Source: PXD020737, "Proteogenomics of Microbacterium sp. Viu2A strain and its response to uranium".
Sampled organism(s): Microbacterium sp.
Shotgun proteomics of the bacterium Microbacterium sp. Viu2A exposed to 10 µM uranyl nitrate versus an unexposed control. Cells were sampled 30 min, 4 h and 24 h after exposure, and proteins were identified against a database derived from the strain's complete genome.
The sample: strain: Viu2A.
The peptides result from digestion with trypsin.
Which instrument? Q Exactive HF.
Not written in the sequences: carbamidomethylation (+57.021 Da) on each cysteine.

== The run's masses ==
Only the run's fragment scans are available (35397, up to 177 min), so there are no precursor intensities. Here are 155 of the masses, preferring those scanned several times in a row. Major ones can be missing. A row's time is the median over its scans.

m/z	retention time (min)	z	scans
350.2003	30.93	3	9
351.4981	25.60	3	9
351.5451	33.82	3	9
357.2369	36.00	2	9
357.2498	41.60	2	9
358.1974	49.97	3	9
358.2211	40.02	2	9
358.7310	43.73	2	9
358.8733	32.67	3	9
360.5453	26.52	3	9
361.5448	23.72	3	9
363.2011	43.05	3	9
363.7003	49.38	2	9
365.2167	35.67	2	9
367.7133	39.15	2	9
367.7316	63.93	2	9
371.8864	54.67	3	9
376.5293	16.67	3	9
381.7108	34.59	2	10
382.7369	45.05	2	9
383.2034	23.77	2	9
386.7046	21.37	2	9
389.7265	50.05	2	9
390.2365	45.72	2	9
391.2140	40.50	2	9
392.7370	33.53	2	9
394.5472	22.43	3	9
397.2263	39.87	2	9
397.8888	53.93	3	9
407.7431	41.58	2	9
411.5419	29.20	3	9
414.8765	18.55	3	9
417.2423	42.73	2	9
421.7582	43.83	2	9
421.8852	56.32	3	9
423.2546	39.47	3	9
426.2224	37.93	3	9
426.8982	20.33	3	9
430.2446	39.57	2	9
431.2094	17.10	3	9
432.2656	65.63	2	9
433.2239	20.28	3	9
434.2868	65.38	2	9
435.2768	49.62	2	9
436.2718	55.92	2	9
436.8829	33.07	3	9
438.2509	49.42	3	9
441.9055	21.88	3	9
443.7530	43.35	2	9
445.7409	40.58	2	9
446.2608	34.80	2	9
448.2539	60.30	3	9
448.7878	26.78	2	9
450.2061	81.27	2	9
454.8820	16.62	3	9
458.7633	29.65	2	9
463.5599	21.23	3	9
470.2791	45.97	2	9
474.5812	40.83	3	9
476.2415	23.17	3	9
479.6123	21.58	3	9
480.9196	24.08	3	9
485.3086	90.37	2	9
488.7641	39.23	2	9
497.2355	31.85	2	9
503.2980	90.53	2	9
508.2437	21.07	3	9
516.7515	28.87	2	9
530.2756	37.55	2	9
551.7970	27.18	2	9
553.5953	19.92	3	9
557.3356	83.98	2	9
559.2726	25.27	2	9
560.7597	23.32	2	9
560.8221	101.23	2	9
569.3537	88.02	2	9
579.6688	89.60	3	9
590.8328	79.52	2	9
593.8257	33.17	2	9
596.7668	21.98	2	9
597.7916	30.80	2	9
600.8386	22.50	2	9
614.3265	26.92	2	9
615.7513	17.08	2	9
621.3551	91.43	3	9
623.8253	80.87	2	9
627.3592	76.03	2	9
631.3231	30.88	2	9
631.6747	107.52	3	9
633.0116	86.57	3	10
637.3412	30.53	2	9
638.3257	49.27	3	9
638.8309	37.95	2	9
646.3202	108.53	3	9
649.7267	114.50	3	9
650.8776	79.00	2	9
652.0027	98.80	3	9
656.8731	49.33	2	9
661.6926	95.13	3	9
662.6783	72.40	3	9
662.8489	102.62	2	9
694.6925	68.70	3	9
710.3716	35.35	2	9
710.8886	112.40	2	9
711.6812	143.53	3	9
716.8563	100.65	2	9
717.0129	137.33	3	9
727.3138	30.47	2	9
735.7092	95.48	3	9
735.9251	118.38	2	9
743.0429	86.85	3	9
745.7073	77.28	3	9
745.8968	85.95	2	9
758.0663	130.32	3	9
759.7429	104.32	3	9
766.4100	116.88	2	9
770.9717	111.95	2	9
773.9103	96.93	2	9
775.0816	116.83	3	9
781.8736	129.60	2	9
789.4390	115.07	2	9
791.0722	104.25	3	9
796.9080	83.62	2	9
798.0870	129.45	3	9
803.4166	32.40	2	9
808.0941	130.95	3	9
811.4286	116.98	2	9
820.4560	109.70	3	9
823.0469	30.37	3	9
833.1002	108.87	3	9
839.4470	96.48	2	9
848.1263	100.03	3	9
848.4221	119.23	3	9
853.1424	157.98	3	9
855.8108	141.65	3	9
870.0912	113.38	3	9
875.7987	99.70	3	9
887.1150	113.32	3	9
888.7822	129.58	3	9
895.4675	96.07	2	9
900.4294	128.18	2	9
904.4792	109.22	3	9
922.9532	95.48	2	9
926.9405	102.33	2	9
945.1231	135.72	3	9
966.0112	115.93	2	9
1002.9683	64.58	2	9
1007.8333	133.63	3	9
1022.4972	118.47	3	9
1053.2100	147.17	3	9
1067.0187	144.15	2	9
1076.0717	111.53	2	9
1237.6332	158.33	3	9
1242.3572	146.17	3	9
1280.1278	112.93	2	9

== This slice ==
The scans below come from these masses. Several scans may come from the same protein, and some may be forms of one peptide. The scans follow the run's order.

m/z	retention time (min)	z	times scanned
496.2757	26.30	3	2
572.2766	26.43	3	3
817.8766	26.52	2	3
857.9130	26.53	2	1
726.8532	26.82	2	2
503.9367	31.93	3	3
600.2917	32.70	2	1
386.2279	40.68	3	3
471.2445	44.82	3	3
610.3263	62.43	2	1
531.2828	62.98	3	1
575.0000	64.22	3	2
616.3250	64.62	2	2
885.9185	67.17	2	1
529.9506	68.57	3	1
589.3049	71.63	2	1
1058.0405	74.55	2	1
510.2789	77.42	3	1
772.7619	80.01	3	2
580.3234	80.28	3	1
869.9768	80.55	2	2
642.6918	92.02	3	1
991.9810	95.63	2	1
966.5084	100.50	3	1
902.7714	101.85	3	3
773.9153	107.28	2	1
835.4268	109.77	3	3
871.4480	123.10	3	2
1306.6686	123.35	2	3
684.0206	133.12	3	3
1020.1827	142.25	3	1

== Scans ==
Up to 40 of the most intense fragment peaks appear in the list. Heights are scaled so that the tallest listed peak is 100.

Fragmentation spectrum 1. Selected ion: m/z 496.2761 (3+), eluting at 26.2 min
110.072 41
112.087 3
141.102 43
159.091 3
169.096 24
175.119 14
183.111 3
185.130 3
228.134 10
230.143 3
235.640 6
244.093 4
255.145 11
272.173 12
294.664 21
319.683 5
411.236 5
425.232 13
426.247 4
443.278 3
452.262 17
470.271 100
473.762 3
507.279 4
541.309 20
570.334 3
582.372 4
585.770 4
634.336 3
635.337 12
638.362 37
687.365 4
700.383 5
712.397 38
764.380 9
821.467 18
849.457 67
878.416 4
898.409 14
Sequence: IAERVE(+14.02)HPAPTPR (0.30) or IAE(+14.02)RVEHPAPTPR (0.30) or IAER(+14.02)VEHPAPTPR (0.30)
Annotated peaks for the first candidate:
470.271: b4
849.457: b7
141.102: int(PA-CO)
110.072: Imm-H
712.397: b6
638.362: y6
169.096: int(PA)
541.309: y5
821.467: a7
452.262: b4-H2O
175.119: y1
425.232: b7²⁺
272.173: y2
255.145: y2-NH3
235.640: b4²⁺
319.683: y6²⁺
687.365: y12²⁺
112.087: Imm-R-NH3
473.762: b8²⁺
185.130: b2

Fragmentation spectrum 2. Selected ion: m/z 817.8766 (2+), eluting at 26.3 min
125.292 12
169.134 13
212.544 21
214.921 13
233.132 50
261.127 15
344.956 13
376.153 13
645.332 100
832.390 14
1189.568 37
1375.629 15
Sequence: M(+15.99)IDAGATQADPGSTQR (0.60) or something unlisted (0.40)
Annotated peaks:
645.332: y6
233.132: a2
261.127: b2
376.153: b3

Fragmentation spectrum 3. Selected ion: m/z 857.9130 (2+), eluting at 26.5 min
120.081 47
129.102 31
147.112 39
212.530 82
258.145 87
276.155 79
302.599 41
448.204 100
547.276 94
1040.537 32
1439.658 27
Sequence: FNGGNNAGHTVVVGDEK (0.90)
Annotated peaks:
448.204: y4
547.276: y5
258.145: y2-H2O
276.155: y2
120.081: Imm-F
147.112: y1
1040.537: y10
129.102: y1-H2O
1439.658: b15

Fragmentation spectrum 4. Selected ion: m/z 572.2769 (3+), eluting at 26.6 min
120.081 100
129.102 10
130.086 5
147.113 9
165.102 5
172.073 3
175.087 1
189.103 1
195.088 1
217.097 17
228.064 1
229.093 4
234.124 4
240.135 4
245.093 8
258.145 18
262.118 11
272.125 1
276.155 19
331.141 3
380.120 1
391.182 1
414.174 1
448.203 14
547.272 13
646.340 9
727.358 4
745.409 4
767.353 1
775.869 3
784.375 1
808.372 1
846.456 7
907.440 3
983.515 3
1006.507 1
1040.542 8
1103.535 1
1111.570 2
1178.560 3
The same neutral mass as scan 3, at another charge and at about the same time. Recurring here: that scan's y1, y2, y4, y5 and y10.
Sequence: FNGGNNAGHTVVVGDEK (0.99)
Annotated peaks:
120.081: Imm-F
276.155: y2
258.145: y2-H2O
448.203: y4
547.272: y5
262.118: b2
129.102: y1-H2O
646.340: y6
147.113: y1
245.093: b2-NH3
1040.542: y10
846.456: y8
130.086: y1-NH3
745.409: y7
727.358: y15²⁺
234.124: a2
229.093: int(NN)
983.515: y9
172.073: int(NG)
775.869: y16-NH3²⁺
1111.570: y11
391.182: y3
272.125: int(VGD)
195.088: int(GH)
784.375: y16²⁺

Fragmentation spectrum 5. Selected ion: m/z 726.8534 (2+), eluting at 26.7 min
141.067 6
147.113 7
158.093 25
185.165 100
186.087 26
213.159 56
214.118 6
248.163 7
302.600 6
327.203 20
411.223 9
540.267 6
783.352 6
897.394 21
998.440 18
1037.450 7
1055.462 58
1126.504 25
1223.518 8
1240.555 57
Sequence: LVNAGTNNEEYTK (0.99)
Annotated peaks:
185.165: a2
1055.462: y9
1240.555: y11
213.159: b2
186.087: int(NA)
158.093: int(NA-CO)
1126.504: y10
897.394: y7
327.203: b3
998.440: y8
411.223: y3
1223.518: y11-NH3
1037.450: y9-H2O
147.113: y1
248.163: y2
783.352: y6
214.118: int(VN)
540.267: y4

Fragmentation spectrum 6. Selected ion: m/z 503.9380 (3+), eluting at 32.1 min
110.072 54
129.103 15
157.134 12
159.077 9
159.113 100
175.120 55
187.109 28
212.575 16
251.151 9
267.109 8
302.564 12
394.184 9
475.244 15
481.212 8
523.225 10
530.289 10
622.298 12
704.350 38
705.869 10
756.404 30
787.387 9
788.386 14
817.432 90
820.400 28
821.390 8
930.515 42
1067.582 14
Sequence: VSANAHIITQYHR (0.99)
Annotated peaks:
159.113: a2
817.432: y6
175.120: y1
110.072: Imm-H
930.515: y7
704.350: y5
187.109: b2
475.244: y3
1067.582: y8
705.869: y12²⁺
394.184: int(ANAH)
251.151: int(HI)
159.077: int(SA)
Looks chimeric with: HEQGAVVAADAHFR, charge 3, m/z 503.25; its peaks: b2 267.109, b5 523.225, y4 530.289, b6 622.298, y7 787.387

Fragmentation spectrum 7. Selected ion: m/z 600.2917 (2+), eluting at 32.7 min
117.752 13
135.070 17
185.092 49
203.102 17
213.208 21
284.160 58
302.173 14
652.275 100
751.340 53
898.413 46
Sequence: TTVFVGSSGCGK (0.90)
Annotated peaks:
652.275: y7
284.160: b3-H2O
751.340: y8
185.092: b2-H2O
898.413: y9
203.102: b2
302.173: b3

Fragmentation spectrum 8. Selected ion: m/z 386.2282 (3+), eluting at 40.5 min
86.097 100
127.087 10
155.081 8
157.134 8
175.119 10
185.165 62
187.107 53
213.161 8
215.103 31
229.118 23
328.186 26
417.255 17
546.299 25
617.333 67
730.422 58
Sequence: VLDVLAEKNR (0.99)
Annotated peaks:
86.097: Imm-L/I
617.333: y5
185.165: a2
730.422: y6
187.107: int(DV-CO)
215.103: int(DV)
328.186: b3
546.299: y4
229.118: int(LD)
417.255: y3
175.119: y1
213.161: b2

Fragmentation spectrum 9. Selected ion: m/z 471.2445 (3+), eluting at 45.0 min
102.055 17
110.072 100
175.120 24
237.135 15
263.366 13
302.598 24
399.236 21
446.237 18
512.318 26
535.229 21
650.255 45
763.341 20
Sequence: RLELHLDECAR (0.99)
Annotated peaks:
110.072: Imm-H
650.255: y5
512.318: b4
175.120: y1
399.236: b3
535.229: y4
763.341: y6
102.055: Imm-E

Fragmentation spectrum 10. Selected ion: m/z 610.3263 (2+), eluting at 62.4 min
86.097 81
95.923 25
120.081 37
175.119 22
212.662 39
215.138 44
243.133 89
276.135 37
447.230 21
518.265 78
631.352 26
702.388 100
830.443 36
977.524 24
Sequence: IEFQAIASANR (0.99)
Annotated peaks:
702.388: b6
243.133: b2
86.097: Imm-L/I
518.265: b4
215.138: a2
120.081: Imm-F
276.135: int(FQ)
830.443: y8
631.352: y6
977.524: y9
175.119: y1
447.230: y4

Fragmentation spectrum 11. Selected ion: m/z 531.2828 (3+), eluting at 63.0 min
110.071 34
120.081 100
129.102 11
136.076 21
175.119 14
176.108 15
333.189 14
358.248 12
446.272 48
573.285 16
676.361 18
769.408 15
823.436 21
Sequence: KVEESPVFTELSAR (0.90)
Annotated peaks:
120.081: Imm-F
446.272: y4
823.436: y7
676.361: y6
573.285: b5
769.408: b7
175.119: y1
333.189: y3

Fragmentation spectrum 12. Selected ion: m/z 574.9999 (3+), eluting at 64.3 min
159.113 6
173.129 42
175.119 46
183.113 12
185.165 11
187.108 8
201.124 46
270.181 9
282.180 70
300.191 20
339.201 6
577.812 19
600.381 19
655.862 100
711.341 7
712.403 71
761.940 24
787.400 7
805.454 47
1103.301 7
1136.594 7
Sequence: ISVIGVGPERDQVVVR (0.90)
Annotated peaks:
655.862: y12²⁺
712.403: y13²⁺
282.180: b3-H2O
805.454: y15²⁺
175.119: y1
201.124: b2
173.129: a2
761.940: y14²⁺
300.191: b3
577.812: y10²⁺
600.381: y5
183.113: b2-H2O
270.181: int(VIG)
187.108: int(SV)
159.113: int(SV-CO)

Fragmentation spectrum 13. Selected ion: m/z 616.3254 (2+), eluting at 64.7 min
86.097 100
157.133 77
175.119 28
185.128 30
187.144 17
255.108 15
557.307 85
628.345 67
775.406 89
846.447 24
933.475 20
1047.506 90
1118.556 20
Sequence: LAGGSAFAPLGDR (0.99)
Annotated peaks:
86.097: Imm-L/I
1047.506: y11
775.406: y7
557.307: y5
157.133: a2
628.345: y6
185.128: b2
175.119: y1
846.447: y8
933.475: y9
1118.556: y12

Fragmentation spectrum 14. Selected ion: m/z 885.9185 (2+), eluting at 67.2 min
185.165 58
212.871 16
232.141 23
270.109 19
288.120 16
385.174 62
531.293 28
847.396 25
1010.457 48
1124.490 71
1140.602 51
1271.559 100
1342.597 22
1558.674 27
Sequence: LVDTAFNYENEGSVGR (0.90)
Annotated peaks:
1271.559: y11
1124.490: y10
185.165: a2
1010.457: y9
1558.674: y14
847.396: y8
232.141: y2
1342.597: y12
270.109: int(DTA-H2O)
288.120: int(DTA)

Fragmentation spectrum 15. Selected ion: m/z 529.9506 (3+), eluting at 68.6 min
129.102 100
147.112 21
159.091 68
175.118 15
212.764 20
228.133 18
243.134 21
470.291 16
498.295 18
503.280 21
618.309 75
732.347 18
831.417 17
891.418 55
Sequence: VKLEVQSWDNLEK (0.90)
Annotated peaks:
129.102: y1-H2O
618.309: y5
159.091: Imm-W
891.418: y7
147.112: y1
243.134: int(LE)
503.280: y4
228.133: int(VQ)
470.291: b4

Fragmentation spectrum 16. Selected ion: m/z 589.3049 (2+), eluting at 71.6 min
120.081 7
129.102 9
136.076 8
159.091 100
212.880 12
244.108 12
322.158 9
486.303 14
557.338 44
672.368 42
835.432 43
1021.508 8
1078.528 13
Sequence: VGWYDAPITR (0.99)
Annotated peaks:
159.091: Imm-W
557.338: y5
835.432: y7
672.368: y6
486.303: y4
1078.528: y9
244.108: int(GW)
129.102: a2
136.076: Imm-Y
1021.508: y8

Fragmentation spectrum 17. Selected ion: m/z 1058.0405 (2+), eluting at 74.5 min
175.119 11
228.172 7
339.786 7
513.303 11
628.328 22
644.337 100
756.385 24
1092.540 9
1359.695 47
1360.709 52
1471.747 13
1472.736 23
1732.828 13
Sequence: VGVKEDQPGLGYLDPVTGDR (0.90)
Annotated peaks:
644.337: y6
1360.709: y13 iso1
1359.695: y13
756.385: b7
628.328: b6
1471.747: b14
513.303: b5
175.119: y1
1092.540: y10
228.172: a3

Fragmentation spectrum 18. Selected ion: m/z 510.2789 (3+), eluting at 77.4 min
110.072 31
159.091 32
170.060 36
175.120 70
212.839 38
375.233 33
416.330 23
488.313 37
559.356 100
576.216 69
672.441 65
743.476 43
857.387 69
Sequence: HHEDGPIALAILSR (0.99)
Annotated peaks:
559.356: y5
175.120: y1
576.216: b5
857.387: b8
672.441: y6
743.476: y7
488.313: y4
375.233: y3
110.072: Imm-H

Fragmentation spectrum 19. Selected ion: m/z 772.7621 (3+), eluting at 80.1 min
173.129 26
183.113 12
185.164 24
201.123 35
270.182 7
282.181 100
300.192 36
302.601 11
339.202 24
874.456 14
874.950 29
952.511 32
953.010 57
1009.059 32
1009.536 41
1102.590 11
Against scan 12, the neutral mass is about 593.29 Da heavier. The peaks in common include scan 12's b2 and b3. Shifted by that mass, divided by the ion's charge: scan 12's y10²⁺ to 874.456 (y15²⁺ here), y12²⁺ to 952.511 (y17²⁺ here), y13²⁺ to 1009.059 (y18²⁺ here).
Sequence: ISVIGVGPERDQVVVRHDLLD (0.60) or something unlisted (0.40)
Annotated peaks:
282.181: b3-H2O
953.010: y17²⁺ iso1
300.192: b3
201.123: b2
1009.059: y18²⁺
952.511: y17²⁺
874.950: y15²⁺ iso1
173.129: a2
874.456: y15²⁺
183.113: b2-H2O
270.182: int(VIG)

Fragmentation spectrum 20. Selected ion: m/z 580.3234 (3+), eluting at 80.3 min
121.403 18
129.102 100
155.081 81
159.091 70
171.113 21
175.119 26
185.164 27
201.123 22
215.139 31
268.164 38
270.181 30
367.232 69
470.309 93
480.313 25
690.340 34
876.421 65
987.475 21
Sequence: PGIVIVGVQWGDEGKGK (0.90)
Annotated peaks:
129.102: y1-H2O
155.081: b2
159.091: Imm-W
367.232: b4
876.421: y8
268.164: b3
690.340: y7
270.181: int(GIV)
480.313: b5
171.113: int(GI)

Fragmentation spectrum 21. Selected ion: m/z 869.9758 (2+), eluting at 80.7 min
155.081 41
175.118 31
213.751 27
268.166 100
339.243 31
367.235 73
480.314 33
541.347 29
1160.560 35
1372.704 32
Same neutral mass as scan 20, at another charge and at about the same time. Recurring here: scan 20's b2, b3, b4 and b5.
Sequence: PGIVIVGVQWGDEGKGK (0.90)
Annotated peaks:
268.166: b3
367.235: b4
155.081: b2
1160.560: y11
480.314: b5
1372.704: y13

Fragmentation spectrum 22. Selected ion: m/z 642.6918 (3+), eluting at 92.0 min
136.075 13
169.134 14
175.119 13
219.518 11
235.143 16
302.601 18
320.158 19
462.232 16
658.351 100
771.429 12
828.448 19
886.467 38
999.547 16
Sequence: LAGKDITEVLDLPVSEAR (0.90)
Annotated peaks:
658.351: y6
886.467: y8
828.448: b8
462.232: y4
999.547: y9
175.119: y1
771.429: y7

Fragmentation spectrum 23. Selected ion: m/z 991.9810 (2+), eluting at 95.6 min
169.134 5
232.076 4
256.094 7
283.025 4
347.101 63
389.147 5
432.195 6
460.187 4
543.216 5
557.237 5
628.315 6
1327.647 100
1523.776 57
Sequence: ACDLPVPENDEAIAEALR (0.90)
Annotated peaks:
1327.647: y12
347.101: b3
1523.776: y14
432.195: a4
557.237: b5
389.147: int(CDL)
232.076: b2
460.187: b4

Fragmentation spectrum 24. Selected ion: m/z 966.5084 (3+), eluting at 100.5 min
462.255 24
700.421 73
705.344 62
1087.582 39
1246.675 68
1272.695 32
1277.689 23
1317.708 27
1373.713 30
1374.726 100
Sequence: RKEQISFAGPYFVTGQGLLVGADSDIK as its M+1 isotope (0.25) or RKEQ(+0.98)ISFAGPYFVTGQGLLVGADSDIK (0.25) or RKEQISFAGPYFVTGQ(+0.98)GLLVGADSDIK (0.10) or something unlisted (0.40)
Annotated peaks for the first candidate:
1374.726: y14 iso1
705.344: y7
1087.582: y11
1272.695: y13
1373.713: y14
462.255: y4
1277.689: b11

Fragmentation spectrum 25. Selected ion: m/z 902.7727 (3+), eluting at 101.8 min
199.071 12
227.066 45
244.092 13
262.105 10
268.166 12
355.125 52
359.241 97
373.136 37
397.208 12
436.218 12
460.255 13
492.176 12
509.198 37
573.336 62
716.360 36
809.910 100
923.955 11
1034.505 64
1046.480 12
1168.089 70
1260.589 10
Sequence: EDQPGLGYLDPVTGDRTGFDVDIAR (0.60) or something unlisted (0.40)
Annotated peaks:
809.910: y15²⁺
359.241: y3
573.336: y5
355.125: b3-H2O
227.066: b2-H2O
373.136: b3
509.198: b5-H2O
244.092: int(DQ)
268.166: int(PGL)

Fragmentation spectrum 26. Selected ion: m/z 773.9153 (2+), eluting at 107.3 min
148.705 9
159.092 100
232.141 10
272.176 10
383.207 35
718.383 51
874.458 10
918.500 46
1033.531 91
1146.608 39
Sequence: LTWLDSITSQAVGR (0.90)
Annotated peaks:
159.092: Imm-W
1033.531: y10
718.383: y7
918.500: y9
1146.608: y11
383.207: b3-H2O
232.141: y2

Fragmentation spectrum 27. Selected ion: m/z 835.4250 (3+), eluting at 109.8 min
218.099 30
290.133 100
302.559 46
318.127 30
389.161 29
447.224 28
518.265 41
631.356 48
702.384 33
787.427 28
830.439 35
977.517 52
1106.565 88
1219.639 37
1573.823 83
Against scan 10, the neutral mass is about 1284.62 Da heavier. Shared peaks include that scan's y4, y6, y8 and y9.
Sequence: WMAASLGVDPEKIEFQAIASANR (0.99)
Annotated peaks:
290.133: a2
1106.565: y10
1573.823: y14
977.517: y9
631.356: y6
518.265: y5
1219.639: y11
830.439: y8
702.384: y7
318.127: b2
389.161: b3
787.427: y14²⁺
447.224: y4

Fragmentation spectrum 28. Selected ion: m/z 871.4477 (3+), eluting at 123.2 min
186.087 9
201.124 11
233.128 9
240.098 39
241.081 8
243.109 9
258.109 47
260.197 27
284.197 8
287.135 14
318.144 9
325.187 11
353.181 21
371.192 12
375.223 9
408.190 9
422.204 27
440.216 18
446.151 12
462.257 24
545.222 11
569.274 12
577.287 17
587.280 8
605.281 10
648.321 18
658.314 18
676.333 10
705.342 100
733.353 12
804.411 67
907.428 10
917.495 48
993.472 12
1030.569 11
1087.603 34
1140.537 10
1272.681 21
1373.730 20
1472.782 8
Sequence: EQISFAGPYFVTGQGLLVGADSDIK (0.99)
Annotated peaks:
705.342: y7
804.411: y8
917.495: y9
258.109: b2
240.098: b2-H2O
1087.603: y11
260.197: y2
462.257: y4
1272.681: y13
1373.730: y14
658.314: b6-H2O
648.321: y6
440.216: b4-H2O
577.287: y5
287.135: int(TGQ)
733.353: b7
371.192: b3
993.472: b9
201.124: int(IS)
1030.569: y10
676.333: b6
1140.537: b10
186.087: int(GQ)
318.144: int(GPY)
243.109: int(GQG)
408.190: int(PYF)
375.223: y3
587.280: b5-H2O
284.197: int(GLL)
241.081: b2-NH3
1472.782: y15

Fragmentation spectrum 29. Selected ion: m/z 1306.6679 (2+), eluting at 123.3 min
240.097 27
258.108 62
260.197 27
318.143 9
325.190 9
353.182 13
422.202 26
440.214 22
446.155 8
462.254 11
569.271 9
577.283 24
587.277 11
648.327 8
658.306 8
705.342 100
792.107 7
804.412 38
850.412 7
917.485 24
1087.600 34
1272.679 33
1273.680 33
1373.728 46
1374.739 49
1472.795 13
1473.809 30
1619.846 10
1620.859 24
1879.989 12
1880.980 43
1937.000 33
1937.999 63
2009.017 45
The same neutral mass as scan 28, in a different charge state and at about the same time. Recurring here: scan 28's y5, y7, y8, y9, y11, y13, y14 and y15.
Sequence: EQISFAGPYFVTGQGLLVGADSDIK (0.99)
Annotated peaks:
705.342: y7
1937.999: y19 iso1
258.108: b2
1374.739: y14 iso1
1373.728: y14
804.412: y8
1087.600: y11
1937.000: y19
1273.680: y13 iso1
1272.679: y13
240.097: b2-H2O
260.197: y2
577.283: y5
917.485: y9
440.214: b4-H2O
1472.795: y15
353.182: b3-H2O
1879.989: y18
462.254: y4
587.277: b5-H2O
318.143: int(GPY)

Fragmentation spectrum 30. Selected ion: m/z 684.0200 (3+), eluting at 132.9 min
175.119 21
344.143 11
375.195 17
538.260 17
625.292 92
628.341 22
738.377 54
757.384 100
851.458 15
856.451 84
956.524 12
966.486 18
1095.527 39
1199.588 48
Sequence: RAITADEVVEDLLSYAER (0.99)
Annotated peaks:
757.384: b7
625.292: y5
856.451: b8
738.377: y6
1199.588: b11
1095.527: y9
628.341: b6
175.119: y1
966.486: y8
375.195: y3
538.260: y4
851.458: y7
344.143: int(DEV)

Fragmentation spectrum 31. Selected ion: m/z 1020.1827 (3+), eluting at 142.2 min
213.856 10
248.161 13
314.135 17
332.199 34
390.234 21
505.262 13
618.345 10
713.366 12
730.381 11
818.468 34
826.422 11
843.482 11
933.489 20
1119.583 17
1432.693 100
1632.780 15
Sequence: ALFVNNALLDQAGVEAPTDWDSLLDAATK (0.90)
Annotated peaks:
1432.693: y13
818.468: y8
332.199: b3
390.234: y4
933.489: y9
314.135: int(PTD)
1119.583: y10
1632.780: y15
505.262: y5
248.161: y2
713.366: b7-NH3
730.381: b7
843.482: b8
618.345: y6

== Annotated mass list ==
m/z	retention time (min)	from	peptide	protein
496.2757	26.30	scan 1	IAERVE(+14.02)HPAPTPR (site uncertain)	16S rRNA (Uracil(1498)-N(3))-methyltransferase (A0ACD4BAR1)
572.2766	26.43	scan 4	FNGGNNAGHTVVVGDEK	Adenylosuccinate synthase (A0ACD4B5X1)
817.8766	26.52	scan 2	M(+15.99)IDAGATQADPGSTQR (uncertain)	Extracellular solute-binding protein (A0AAD3ZXR0), if the peptide is right
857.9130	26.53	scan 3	FNGGNNAGHTVVVGDEK	Adenylosuccinate synthase (A0ACD4B5X1)
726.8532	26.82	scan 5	LVNAGTNNEEYTK	Sugar ABC transporter substrate-binding protein (A0ACD4B2W7)
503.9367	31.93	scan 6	VSANAHIITQYHR	Adenylosuccinate synthase (A0ACD4B5X1)
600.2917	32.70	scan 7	TTVFVGSSGCGK	ATP-binding cassette domain-containing protein (A0ACD4B6D3)
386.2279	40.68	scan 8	VLDVLAEKNR	rplX
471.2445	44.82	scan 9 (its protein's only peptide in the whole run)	RLELHLDECAR	Sigma-70 family RNA polymerase sigma factor (A0AAD3ZYE7) (rests on one peptide)
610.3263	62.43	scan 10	IEFQAIASANR	ABC transporter substrate-binding protein (A0A4Y4B383)
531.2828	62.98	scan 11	KVEESPVFTELSAR	MHS family MFS transporter (A0AAD3ZY25)
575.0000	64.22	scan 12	ISVIGVGPERDQVVVR	Adenylosuccinate synthase (A0ACD4B5X1)
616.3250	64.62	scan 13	LAGGSAFAPLGDR	Folate-binding protein (A0A4Y4B5U0)
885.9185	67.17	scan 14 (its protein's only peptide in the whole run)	LVDTAFNYENEGSVGR	Aldo/keto reductase (A0AAJ5VE29) (rests on one peptide)
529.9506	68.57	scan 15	VKLEVQSWDNLEK	Extracellular solute-binding protein (A0AAD3ZXR0)
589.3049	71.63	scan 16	VGWYDAPITR	Adenylosuccinate synthase (A0ACD4B5X1)
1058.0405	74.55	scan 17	VGVKEDQPGLGYLDPVTGDR	ABC transporter substrate-binding protein (A0A4Y4B383)
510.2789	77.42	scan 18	HHEDGPIALAILSR	Folate-binding protein (A0A4Y4B5U0)
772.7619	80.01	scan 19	ISVIGVGPERDQVVVRHDLLD (uncertain)	Adenylosuccinate synthase (A0ACD4B5X1), if the peptide is right
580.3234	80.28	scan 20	PGIVIVGVQWGDEGKGK	Adenylosuccinate synthase (A0ACD4B5X1)
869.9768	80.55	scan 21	PGIVIVGVQWGDEGKGK	Adenylosuccinate synthase (A0ACD4B5X1)
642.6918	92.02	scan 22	LAGKDITEVLDLPVSEAR	UvrABC system protein A (A0A4Y4B7Z9)
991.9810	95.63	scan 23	ACDLPVPENDEAIAEALR	Uncharacterized protein (A0ACD4B1Q9)
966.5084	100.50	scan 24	RKEQISFAGPYFVTGQGLLVGADSDIK as its M+1 isotope (only a guess)	ABC transporter substrate-binding protein (A0A4Y4B383), if the peptide is right
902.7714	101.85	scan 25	EDQPGLGYLDPVTGDRTGFDVDIAR (uncertain)	ABC transporter substrate-binding protein (A0A4Y4B383), if the peptide is right
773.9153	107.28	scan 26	LTWLDSITSQAVGR	Folate-binding protein (A0A4Y4B5U0)
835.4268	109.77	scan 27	WMAASLGVDPEKIEFQAIASANR	ABC transporter substrate-binding protein (A0A4Y4B383)
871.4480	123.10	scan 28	EQISFAGPYFVTGQGLLVGADSDIK	ABC transporter substrate-binding protein (A0A4Y4B383)
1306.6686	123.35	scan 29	EQISFAGPYFVTGQGLLVGADSDIK	ABC transporter substrate-binding protein (A0A4Y4B383)
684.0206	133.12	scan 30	RAITADEVVEDLLSYAER	Adenylosuccinate synthase (A0ACD4B5X1)
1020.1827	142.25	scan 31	ALFVNNALLDQAGVEAPTDWDSLLDAATK	Extracellular solute-binding protein (A0AAD3ZXR0)

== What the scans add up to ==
- Scans 3, 4, 6, 12, 16, 20, 21 and 30: 6 peptides of Adenylosuccinate synthase (NMQ05_00465, A0ACD4B5X1, Microbacterium maritypicum). These scans cover residues 2-18, 33-49, 98-110, 178-195, 306-315 and 408-423 of its 428 residues. Scan 19 may belong here too.
- Scans 10, 17, 27, 28 and 29: 4 peptides of ABC transporter substrate-binding protein (F6W70_15615, A0A4Y4B383, Microbacterium maritypicum). These scans cover residues 73-92, 102-124 and 148-172 of its 305 residues. Scans 24 and 25 may belong here too.
- Scans 13, 18 and 26: 3 peptides of Folate-binding protein (MLI01_05320, A0A4Y4B5U0, Microbacterium maritypicum). These scans cover residues 30-42, 53-66 and 307-320 of its 376 residues.
- Scans 15 and 31: 2 peptides of Extracellular solute-binding protein (F6W70_16280, A0AAD3ZXR0, Microbacterium maritypicum). These scans cover residues 72-84 and 153-181 of its 414 residues. Scan 2 may belong here too.